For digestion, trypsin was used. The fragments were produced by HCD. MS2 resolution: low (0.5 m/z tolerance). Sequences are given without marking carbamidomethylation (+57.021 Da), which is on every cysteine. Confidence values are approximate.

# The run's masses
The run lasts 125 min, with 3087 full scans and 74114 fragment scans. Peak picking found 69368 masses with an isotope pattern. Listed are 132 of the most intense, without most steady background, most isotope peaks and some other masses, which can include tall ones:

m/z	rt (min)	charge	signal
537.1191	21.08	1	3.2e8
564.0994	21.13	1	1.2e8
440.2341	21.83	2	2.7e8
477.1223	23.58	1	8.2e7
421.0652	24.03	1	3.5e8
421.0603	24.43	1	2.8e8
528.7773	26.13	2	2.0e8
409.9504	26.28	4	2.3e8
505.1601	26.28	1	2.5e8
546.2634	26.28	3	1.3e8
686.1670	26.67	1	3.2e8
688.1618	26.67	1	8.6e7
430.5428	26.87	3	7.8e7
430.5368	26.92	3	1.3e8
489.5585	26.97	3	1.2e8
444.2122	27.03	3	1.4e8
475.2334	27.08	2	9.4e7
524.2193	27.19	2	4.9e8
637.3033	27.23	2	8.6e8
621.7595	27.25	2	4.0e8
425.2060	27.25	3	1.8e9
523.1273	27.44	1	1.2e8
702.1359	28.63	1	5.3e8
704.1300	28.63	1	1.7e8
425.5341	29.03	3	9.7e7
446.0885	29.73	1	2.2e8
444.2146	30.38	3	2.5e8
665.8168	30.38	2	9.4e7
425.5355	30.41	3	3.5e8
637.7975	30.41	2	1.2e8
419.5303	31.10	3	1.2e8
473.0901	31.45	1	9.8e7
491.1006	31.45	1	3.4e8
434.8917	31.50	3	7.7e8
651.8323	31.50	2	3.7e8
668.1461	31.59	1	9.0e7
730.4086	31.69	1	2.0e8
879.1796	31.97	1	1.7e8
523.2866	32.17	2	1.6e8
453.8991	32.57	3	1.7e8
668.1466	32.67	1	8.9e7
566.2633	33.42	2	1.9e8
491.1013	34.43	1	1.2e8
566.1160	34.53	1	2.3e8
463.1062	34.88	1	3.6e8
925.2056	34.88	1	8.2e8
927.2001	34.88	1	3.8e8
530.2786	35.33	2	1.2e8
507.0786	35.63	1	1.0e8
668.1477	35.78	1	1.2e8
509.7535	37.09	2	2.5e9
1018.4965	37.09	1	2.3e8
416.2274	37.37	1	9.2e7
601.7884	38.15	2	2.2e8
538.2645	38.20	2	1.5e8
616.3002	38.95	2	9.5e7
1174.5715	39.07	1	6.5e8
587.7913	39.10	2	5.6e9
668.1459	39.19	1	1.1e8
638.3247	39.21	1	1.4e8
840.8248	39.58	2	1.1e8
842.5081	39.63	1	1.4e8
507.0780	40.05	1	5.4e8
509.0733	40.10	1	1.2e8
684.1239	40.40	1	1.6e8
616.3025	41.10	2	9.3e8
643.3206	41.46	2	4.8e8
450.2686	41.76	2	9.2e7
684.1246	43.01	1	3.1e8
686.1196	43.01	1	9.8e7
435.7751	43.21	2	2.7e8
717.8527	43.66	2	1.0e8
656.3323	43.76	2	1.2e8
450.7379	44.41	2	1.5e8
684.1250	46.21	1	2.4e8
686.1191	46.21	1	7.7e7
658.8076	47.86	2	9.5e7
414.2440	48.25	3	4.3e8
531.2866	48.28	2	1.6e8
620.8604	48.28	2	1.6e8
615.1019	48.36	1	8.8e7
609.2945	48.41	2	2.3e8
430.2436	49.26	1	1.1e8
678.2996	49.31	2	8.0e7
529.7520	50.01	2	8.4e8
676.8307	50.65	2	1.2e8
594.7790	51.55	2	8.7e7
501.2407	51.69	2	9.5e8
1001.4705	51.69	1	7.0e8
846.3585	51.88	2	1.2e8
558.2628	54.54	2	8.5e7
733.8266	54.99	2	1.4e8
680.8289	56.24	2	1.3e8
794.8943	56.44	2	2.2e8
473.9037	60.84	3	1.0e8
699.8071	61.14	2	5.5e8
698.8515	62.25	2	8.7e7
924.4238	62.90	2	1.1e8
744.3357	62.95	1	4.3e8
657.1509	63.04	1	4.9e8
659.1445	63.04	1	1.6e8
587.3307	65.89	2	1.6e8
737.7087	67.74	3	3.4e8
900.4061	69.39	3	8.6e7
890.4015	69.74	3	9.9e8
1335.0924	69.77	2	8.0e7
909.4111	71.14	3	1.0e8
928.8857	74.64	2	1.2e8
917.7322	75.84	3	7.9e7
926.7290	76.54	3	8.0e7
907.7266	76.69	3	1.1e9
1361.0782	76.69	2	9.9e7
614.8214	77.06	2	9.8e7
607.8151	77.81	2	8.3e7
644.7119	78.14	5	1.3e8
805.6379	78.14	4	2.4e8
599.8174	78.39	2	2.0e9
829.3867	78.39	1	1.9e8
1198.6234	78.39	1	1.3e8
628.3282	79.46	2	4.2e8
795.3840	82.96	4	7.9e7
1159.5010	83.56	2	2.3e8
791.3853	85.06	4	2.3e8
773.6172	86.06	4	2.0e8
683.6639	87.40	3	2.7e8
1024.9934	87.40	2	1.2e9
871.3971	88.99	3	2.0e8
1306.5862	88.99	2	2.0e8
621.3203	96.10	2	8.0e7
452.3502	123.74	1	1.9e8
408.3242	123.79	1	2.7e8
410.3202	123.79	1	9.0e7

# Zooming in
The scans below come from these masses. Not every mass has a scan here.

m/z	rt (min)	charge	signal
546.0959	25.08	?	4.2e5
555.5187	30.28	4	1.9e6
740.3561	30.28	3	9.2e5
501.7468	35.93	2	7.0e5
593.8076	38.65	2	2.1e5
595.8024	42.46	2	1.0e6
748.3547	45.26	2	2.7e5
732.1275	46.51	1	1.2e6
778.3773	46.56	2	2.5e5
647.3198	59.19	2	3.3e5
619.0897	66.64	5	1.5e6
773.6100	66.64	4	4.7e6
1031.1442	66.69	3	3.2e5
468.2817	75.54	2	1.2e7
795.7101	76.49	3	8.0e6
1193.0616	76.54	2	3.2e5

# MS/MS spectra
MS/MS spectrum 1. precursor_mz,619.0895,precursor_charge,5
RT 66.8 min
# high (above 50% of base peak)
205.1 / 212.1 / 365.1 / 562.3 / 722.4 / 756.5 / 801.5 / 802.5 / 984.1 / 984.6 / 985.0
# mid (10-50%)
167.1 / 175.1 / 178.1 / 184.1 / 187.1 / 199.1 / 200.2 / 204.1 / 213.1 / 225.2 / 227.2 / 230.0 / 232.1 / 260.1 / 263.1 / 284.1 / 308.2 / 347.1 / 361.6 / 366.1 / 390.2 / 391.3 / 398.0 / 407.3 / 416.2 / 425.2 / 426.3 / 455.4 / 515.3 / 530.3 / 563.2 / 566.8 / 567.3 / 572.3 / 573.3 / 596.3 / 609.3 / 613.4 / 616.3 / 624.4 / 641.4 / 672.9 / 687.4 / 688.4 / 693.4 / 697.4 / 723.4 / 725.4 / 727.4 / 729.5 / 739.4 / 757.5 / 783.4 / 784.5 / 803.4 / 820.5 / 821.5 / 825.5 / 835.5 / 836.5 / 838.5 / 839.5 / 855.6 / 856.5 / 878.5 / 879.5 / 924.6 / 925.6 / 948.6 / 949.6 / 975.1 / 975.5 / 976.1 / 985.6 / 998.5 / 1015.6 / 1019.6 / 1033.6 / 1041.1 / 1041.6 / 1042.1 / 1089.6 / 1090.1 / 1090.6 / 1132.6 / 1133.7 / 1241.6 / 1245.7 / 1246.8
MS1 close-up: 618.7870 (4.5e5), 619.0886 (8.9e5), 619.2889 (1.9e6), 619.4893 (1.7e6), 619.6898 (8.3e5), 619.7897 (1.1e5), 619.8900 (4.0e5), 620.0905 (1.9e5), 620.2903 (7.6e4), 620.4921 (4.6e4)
Potential peptides:
  HSTVFDNLPNPDDRKDYELLCGDNTR: 0.99
Assigned peaks:
801.5	b7
722.4	y6
984.1	y16^2
562.3	y5
802.5	b7 M+1
835.5	y7
687.4	b6
425.2	b4
723.4	y6 M+1
390.2	y3
572.3	b5
407.3	b4-18
783.4	b7-18
948.6	y8
688.4	b6 M+1
563.2	y5 M+1
225.2	b2
836.5	y7 M+1
820.5	y13^2
1041.1	y17^2
1089.6	y18^2
949.6	y8 M+1
308.2	b3-18
175.1	y1
391.3	y3 M+1

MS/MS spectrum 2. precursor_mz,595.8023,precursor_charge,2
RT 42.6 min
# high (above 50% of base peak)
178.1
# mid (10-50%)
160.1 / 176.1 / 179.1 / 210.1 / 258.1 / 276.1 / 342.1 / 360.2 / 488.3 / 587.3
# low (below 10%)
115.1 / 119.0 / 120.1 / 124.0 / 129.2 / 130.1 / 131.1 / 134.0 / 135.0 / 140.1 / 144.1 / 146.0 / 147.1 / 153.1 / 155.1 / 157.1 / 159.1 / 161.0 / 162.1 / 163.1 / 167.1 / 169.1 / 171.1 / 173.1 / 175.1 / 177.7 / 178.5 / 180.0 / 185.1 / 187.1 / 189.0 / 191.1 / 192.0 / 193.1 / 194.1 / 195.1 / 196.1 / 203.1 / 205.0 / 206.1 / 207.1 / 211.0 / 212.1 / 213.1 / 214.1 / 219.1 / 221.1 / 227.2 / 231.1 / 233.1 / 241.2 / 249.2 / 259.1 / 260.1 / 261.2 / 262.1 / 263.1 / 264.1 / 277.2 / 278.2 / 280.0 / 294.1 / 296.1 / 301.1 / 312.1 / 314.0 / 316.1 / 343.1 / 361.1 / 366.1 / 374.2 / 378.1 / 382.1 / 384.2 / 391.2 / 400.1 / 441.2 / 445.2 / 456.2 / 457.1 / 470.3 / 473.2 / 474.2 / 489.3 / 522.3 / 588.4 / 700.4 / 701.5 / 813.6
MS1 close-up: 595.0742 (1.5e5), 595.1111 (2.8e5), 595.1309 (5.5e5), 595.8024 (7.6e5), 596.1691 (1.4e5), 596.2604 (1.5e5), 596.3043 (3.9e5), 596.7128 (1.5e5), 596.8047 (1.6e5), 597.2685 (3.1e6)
Potential peptides:
  ETM[Oxidation]IIVPDEK: 0.99
Assigned peaks:
488.3	y4
276.1	y2
587.3	y5
360.2	b3-18
258.1	y2-18
489.3	y4 M+1
473.2	b4-18
147.1	y1
700.4	y6
588.4	y5 M+1
391.2	y3
378.1	b3
701.5	y6 M+1
231.1	b2
361.1	b3-18 M+1

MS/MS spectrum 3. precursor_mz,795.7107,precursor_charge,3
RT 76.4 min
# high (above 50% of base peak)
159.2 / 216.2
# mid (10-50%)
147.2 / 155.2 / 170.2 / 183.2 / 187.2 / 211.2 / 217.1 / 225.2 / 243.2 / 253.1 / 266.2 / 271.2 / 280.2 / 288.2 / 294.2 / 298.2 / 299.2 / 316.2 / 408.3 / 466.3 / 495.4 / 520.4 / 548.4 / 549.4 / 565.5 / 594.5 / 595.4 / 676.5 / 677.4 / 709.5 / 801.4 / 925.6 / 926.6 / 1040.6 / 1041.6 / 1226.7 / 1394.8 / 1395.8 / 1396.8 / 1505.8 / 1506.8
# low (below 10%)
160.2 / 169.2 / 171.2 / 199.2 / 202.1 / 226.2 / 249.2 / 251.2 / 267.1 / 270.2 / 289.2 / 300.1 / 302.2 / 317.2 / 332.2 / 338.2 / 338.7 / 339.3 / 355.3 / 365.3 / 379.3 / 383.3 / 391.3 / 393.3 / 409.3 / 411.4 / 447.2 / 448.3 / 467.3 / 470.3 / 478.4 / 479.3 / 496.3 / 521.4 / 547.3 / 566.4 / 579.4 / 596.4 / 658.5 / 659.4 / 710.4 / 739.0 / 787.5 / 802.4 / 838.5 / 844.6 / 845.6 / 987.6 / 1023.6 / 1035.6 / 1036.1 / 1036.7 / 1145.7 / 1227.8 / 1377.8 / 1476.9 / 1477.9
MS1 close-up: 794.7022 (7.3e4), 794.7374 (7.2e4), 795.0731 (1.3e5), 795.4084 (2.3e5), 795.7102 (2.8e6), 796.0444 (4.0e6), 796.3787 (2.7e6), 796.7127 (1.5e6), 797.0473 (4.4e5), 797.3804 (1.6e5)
Potential peptides:
  WEPLSIHQPAWDSEDVSNFK: 0.99
Assigned peaks:
159.2	imm W
1394.8	y12
1395.8	y12 M+1
288.2	a2
594.5	y5
925.6	y8
495.4	y4
1040.6	y9
316.2	b2
298.2	b2-18
294.2	y2
709.5	y6
926.6	y8 M+1
408.3	y3
1041.6	y9 M+1
1226.7	y10
147.2	y1
355.3	y6^2
1227.8	y10 M+1
658.5	y17^3
496.3	y4 M+1
391.3	y3-17
1035.6	y18^2
710.4	y6 M+1
838.5	y7
478.4	y4-17
1023.6	y9-17
409.3	y3 M+1

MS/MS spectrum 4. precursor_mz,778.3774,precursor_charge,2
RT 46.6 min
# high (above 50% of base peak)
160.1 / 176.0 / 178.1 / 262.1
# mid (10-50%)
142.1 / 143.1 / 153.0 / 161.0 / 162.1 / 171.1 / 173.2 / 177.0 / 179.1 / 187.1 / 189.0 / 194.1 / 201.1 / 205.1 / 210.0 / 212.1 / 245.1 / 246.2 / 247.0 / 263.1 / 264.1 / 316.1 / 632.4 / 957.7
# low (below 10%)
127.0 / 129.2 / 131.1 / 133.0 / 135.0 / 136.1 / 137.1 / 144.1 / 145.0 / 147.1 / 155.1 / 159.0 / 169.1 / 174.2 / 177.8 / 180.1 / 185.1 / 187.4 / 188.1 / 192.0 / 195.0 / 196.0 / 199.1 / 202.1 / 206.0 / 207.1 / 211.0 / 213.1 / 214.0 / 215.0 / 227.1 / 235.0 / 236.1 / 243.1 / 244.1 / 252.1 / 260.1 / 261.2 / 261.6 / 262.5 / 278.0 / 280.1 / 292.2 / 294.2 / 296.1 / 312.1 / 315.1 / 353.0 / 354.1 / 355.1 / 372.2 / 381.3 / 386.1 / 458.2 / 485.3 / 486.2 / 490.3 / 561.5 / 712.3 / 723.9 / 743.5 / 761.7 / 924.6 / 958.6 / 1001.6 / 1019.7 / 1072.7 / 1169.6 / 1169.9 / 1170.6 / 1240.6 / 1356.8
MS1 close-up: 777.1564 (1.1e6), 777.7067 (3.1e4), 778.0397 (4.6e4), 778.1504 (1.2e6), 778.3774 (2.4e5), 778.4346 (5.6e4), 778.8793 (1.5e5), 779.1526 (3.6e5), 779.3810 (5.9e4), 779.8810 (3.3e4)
Potential peptides:
  TVDAPDPVEAGEEVK: 0.90
Assigned peaks:
173.2	a2
957.7	y9
316.1	b3
201.1	b2
632.4	y6
958.6	y9 M+1
1169.6	y11
129.2	y1-18
147.1	y1
561.5	y5
1240.6	y12
924.6	b9

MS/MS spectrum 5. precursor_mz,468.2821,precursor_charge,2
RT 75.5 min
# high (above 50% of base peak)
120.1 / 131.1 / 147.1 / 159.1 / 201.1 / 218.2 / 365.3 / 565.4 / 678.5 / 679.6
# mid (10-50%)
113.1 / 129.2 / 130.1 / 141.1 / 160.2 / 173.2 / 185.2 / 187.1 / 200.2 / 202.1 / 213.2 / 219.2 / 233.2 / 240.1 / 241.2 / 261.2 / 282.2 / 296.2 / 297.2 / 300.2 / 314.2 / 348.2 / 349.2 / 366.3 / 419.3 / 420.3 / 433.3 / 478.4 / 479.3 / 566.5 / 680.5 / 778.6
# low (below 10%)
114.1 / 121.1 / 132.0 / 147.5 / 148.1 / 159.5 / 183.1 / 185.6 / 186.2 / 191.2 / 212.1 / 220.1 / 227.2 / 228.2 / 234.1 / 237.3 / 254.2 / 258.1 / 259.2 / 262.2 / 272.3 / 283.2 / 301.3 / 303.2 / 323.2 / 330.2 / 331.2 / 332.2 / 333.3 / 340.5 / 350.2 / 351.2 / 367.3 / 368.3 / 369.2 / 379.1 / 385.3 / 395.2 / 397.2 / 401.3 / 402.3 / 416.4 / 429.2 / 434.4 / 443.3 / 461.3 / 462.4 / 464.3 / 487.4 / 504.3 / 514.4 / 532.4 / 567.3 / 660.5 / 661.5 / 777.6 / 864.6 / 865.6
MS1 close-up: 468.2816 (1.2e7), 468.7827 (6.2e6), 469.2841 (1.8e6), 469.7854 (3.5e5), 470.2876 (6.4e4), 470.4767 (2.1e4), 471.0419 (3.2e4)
Potential peptides:
  ASVISLFAK: 0.50
  ASVLSLFAK: 0.50
Assigned peaks for the first candidate:
159.1	b2
365.3	y3
218.2	y2
678.5	y6
131.1	a2
120.1	imm F
565.4	y5
147.1	y1
240.1	b3-18 or y4^2
129.2	y1-18
478.4	y4
200.2	y2-18
141.1	b2-18
777.6	y7
258.1	b3
660.5	y6-18
864.6	y8

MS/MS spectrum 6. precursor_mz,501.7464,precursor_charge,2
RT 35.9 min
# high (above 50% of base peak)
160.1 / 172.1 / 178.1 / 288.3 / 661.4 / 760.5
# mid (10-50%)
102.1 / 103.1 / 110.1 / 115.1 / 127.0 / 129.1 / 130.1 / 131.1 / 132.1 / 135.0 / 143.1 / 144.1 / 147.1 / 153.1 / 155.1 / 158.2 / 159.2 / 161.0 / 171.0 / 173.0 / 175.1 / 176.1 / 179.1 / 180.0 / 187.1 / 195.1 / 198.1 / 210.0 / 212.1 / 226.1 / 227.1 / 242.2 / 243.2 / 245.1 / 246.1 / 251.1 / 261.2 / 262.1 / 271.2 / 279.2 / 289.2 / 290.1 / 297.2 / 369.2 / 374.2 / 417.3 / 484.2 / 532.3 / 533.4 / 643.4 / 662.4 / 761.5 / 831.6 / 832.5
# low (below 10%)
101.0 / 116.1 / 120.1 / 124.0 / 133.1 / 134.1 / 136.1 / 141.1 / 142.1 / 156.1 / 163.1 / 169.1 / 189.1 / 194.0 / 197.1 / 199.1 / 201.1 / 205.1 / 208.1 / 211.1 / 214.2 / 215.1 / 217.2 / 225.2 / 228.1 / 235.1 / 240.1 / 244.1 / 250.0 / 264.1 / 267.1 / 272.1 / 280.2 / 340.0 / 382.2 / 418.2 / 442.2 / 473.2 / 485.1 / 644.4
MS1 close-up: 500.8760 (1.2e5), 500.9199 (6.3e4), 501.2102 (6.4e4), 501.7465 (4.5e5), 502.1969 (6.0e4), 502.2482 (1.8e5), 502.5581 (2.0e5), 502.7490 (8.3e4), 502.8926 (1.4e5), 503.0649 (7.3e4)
Potential peptides:
  GNAVEDELR: 0.99
Assigned peaks:
172.1	b2
661.4	y5
288.3	y2
760.5	y6
175.1	y1
243.2	b3
662.4	y5 M+1
532.3	y4
155.1	b2-17
417.3	y3
831.6	y7
761.5	y6 M+1
158.2	y1-17
832.5	y7 M+1
643.4	y5-18
533.4	y4 M+1
226.1	b3-17
215.1	a3
418.2	y3 M+1
225.2	b3-18
644.4	y5-18 M+1

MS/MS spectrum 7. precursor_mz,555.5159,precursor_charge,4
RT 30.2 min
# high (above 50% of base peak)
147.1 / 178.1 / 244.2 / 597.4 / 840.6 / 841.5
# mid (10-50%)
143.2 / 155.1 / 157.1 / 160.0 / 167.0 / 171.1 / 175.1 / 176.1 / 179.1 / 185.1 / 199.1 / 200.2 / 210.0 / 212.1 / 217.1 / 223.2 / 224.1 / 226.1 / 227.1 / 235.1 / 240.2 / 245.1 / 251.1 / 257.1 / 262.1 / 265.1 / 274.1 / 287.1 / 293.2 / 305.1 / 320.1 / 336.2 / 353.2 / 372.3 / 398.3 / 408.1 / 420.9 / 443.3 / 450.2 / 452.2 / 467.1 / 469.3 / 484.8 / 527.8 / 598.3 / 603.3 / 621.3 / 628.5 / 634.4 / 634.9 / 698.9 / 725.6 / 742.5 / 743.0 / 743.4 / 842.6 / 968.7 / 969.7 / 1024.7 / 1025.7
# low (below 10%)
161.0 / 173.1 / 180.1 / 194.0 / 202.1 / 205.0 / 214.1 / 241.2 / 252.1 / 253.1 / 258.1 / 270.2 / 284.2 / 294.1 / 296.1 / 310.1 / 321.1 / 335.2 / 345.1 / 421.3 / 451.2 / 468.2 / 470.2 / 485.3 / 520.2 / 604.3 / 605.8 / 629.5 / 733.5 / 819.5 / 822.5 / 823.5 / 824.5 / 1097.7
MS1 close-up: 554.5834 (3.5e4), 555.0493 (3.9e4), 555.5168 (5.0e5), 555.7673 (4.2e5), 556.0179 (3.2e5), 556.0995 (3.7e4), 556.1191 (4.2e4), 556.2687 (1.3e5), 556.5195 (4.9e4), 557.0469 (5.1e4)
Potential peptides:
  SSYEDGPSEGLEKPDGQAKPK: 0.99
Assigned peaks:
840.6	y8
244.2	y2
147.1	y1
841.5	y8 M+1
175.1	b2
743.4	y7
742.5	y14^2
968.7	y9
320.1	b3-18 or b6^2
372.3	y3
443.3	y4
634.4	y12^2
157.1	b2-18
698.9	y13^2
969.7	y9 M+1
819.5	y16^2
823.5	y8-17 or b8
822.5	y8-18
605.8	y11^2
1097.7	y10

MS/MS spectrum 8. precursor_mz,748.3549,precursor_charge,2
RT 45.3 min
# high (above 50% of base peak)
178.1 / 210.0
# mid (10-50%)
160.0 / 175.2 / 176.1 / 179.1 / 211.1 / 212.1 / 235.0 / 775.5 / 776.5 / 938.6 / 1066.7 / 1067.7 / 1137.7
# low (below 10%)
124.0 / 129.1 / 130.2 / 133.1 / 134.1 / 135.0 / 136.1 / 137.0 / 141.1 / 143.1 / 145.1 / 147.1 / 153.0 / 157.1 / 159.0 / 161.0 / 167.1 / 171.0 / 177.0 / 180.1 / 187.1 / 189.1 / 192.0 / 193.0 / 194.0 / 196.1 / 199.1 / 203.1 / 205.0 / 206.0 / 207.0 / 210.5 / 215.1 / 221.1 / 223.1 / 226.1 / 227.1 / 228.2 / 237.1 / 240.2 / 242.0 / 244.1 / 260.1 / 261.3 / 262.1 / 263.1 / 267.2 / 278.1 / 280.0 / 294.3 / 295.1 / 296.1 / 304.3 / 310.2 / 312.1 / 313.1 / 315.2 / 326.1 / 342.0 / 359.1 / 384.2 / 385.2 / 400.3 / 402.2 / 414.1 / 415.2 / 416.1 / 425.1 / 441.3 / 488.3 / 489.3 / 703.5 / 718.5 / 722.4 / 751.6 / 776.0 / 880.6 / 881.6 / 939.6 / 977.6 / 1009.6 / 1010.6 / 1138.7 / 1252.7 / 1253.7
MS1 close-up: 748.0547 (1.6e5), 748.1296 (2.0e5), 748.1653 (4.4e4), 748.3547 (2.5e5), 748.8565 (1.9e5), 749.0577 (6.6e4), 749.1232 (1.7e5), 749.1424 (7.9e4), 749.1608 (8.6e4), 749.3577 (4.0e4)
Potential peptides:
  VGSN[Deamidated]AGAYGTEALER: 0.99
Assigned peaks:
1066.7	y10
775.5	y7
938.6	y8
1067.7	y10 M+1
175.2	y1
1137.7	y11
157.1	b2
129.1	a2
939.6	y8 M+1
1138.7	y11 M+1
488.3	y4
1009.6	y9
1252.7	y12
400.3	y3-17
718.5	y6
402.2	a5
304.3	y2
1253.7	y12 M+1

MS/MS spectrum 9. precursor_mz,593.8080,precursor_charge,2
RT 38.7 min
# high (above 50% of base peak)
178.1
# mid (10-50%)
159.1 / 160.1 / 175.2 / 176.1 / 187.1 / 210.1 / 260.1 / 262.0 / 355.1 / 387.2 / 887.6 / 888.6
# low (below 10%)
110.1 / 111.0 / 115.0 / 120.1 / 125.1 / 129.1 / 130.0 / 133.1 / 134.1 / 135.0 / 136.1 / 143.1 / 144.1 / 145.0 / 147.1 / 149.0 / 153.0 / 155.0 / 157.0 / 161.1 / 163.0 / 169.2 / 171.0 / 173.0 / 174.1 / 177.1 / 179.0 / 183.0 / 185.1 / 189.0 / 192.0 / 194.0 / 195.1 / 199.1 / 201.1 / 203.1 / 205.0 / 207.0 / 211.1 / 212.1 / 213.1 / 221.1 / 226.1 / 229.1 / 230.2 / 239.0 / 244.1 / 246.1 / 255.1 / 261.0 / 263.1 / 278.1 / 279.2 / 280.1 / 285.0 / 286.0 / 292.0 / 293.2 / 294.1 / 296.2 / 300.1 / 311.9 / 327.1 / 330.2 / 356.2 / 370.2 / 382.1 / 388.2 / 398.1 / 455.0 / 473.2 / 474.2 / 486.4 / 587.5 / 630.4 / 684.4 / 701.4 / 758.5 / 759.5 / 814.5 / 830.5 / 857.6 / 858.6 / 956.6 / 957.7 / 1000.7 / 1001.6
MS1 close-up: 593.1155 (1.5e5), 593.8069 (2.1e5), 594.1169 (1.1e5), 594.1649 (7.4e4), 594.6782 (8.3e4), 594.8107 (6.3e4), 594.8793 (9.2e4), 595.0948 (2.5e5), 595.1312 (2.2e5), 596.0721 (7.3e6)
Potential peptides:
  SVLGENTVPDR: 0.99
Assigned peaks:
159.1	a2
887.6	y8
187.1	b2
387.2	y3
175.2	y1
888.6	y8 M+1
388.2	y3 M+1
370.2	y3-17
169.2	b2-18
830.5	y7

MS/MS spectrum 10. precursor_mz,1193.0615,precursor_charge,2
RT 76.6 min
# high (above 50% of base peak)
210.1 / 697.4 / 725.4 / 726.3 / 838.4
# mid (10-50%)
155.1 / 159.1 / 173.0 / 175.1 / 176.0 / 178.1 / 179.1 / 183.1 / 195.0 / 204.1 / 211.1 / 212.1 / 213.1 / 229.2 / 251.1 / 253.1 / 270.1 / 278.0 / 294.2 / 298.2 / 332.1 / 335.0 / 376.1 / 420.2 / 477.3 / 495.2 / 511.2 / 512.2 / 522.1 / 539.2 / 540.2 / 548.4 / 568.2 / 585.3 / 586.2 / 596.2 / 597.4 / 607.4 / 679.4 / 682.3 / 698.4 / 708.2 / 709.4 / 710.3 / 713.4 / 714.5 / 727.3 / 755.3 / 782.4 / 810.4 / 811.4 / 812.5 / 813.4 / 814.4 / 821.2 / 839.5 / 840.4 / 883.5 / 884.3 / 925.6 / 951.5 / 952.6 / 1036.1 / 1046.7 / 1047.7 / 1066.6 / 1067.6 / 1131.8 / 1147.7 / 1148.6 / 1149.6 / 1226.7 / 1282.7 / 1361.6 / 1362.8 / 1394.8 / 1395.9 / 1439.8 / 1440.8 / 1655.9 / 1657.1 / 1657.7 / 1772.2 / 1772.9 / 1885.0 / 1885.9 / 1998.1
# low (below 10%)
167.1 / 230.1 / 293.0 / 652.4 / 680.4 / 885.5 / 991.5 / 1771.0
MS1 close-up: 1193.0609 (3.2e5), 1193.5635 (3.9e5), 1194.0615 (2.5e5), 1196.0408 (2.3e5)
The same neutral mass as scan 3, in a different charge state and at about the same time. Shared peaks include scan 3's y2, y4, y7, y8, y10 and y12.
Potential peptides:
  WEPLSIHQPAWDSEDVSNFK: 0.90
Assigned peaks:
838.4	y7
585.3	a5
839.5	y7 M+1
1046.7	b18^2
1394.8	y12
925.6	y8
298.2	b2-18
1772.9	y15
1226.7	y10
477.3	y4-18
495.2	y4
294.2	y2
991.5	b8

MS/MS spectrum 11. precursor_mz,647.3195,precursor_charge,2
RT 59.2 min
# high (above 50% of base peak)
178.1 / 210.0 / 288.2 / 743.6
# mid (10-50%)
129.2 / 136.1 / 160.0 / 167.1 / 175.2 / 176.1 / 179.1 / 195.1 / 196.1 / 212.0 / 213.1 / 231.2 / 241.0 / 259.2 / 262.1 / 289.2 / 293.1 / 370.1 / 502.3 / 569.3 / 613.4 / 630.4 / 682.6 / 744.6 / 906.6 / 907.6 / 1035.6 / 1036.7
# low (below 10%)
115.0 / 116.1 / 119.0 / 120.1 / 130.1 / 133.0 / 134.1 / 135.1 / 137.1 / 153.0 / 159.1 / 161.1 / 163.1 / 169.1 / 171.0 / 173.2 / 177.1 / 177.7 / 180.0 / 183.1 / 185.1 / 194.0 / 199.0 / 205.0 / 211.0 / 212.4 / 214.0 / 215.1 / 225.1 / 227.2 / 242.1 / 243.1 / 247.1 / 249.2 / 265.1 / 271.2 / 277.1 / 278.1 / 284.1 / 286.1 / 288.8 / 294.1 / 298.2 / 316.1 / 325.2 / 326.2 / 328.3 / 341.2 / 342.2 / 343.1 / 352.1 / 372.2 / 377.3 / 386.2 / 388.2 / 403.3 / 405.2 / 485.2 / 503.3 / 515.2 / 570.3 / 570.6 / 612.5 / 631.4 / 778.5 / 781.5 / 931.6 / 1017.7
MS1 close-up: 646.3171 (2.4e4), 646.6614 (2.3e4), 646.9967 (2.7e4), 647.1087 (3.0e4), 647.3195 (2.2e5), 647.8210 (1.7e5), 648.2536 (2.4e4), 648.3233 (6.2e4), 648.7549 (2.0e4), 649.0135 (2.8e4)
Potential peptides:
  EEEYLQVDLR: 0.99
Assigned peaks:
288.2	y2
743.6	y6
136.1	imm Y
630.4	y5
241.0	b2-18
906.6	y7
231.2	a2
744.6	y6 M+1
175.2	y1
502.3	y4
613.4	y5-17
259.2	b2
1035.6	y8
907.6	y7 M+1
1036.7	y8 M+1
403.3	y3
631.4	y5 M+1
612.5	y5-18
388.2	b3
503.3	y4 M+1

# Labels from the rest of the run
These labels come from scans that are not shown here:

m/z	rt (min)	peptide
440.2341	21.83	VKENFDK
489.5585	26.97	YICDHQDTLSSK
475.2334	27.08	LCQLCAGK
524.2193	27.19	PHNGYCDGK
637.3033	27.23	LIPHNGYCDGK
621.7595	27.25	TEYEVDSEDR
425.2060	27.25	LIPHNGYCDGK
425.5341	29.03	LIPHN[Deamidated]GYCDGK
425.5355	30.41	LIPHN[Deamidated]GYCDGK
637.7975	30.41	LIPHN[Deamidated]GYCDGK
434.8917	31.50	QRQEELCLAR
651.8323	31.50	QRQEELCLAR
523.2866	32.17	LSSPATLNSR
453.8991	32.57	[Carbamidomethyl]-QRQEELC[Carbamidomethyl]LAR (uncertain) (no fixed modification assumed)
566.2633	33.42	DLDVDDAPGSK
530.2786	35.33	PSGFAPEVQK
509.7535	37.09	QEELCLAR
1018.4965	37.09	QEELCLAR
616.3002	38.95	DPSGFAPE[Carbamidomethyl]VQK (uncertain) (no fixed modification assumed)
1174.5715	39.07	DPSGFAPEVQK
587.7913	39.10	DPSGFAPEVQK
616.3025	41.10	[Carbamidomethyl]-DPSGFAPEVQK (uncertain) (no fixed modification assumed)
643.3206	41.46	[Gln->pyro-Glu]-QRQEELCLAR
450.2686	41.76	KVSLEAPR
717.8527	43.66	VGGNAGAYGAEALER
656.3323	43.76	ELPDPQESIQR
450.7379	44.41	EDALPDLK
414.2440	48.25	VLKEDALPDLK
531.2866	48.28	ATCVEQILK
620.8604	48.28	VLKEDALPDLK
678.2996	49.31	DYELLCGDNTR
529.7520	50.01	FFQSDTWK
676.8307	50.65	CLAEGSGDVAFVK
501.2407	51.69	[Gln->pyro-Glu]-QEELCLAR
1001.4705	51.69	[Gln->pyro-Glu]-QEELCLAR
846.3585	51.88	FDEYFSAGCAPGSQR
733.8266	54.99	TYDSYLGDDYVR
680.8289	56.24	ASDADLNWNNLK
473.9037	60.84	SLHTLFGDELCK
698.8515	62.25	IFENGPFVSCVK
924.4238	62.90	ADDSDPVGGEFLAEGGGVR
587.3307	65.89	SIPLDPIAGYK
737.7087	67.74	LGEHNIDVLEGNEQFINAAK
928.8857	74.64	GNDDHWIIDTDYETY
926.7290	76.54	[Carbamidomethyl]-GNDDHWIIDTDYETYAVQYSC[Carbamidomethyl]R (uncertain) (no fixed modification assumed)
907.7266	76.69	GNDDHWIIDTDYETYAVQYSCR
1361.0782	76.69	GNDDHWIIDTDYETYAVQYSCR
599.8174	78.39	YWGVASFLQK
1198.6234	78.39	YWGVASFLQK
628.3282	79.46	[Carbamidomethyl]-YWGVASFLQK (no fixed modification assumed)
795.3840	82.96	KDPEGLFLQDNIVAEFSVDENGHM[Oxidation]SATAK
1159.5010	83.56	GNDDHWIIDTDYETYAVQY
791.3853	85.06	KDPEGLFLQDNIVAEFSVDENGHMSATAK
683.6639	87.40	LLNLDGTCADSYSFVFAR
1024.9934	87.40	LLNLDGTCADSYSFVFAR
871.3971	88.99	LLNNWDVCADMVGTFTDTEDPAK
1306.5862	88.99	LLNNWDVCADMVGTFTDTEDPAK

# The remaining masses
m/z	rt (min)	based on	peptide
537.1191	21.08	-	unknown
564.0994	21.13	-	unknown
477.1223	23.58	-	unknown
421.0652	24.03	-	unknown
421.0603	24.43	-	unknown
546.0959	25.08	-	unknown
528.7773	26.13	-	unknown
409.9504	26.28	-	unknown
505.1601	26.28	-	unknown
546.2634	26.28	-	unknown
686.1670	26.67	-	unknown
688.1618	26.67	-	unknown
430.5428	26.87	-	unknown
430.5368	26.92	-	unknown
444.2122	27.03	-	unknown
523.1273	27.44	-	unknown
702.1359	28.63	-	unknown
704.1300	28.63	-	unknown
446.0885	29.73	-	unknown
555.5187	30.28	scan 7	SSYEDGPSEGLEKPDGQAKPK
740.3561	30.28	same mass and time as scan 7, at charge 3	SSYEDGPSEGLEKPDGQAKPK
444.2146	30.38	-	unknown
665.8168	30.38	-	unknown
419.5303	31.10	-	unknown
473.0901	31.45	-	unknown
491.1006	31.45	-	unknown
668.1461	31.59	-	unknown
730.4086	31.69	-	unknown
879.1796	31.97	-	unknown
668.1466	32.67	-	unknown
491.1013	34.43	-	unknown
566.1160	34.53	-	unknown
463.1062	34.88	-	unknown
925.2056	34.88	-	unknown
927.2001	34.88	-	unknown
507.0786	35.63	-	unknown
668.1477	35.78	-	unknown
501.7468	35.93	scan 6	GNAVEDELR
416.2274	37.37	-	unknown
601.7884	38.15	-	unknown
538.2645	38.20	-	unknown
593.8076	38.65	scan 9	SVLGENTVPDR
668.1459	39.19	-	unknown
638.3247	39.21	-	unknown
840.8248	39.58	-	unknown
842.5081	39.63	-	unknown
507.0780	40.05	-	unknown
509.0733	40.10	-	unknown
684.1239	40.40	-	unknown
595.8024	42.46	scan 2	ETM[Oxidation]IIVPDEK
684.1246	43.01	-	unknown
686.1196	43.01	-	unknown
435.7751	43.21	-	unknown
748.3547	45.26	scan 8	VGSN[Deamidated]AGAYGTEALER
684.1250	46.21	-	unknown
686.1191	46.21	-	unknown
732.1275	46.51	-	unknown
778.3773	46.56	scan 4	TVDAPDPVEAGEEVK
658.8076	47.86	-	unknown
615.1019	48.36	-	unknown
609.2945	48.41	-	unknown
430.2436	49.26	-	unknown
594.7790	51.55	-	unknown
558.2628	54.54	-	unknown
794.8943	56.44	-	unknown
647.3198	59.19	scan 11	EEEYLQVDLR
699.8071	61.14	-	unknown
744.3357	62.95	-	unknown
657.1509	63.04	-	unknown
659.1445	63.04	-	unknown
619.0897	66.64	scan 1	HSTVFDNLPNPDDRKDYELLCGDNTR
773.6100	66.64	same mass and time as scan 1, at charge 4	HSTVFDNLPNPDDRKDYELLCGDNTR
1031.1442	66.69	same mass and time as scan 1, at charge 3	HSTVFDNLPNPDDRKDYELLCGDNTR
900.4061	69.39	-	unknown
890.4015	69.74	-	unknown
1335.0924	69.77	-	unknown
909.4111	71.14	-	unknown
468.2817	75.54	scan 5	ASVISLFAK (I or L uncertain)
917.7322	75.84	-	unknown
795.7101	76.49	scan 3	WEPLSIHQPAWDSEDVSNFK
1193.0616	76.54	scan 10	WEPLSIHQPAWDSEDVSNFK
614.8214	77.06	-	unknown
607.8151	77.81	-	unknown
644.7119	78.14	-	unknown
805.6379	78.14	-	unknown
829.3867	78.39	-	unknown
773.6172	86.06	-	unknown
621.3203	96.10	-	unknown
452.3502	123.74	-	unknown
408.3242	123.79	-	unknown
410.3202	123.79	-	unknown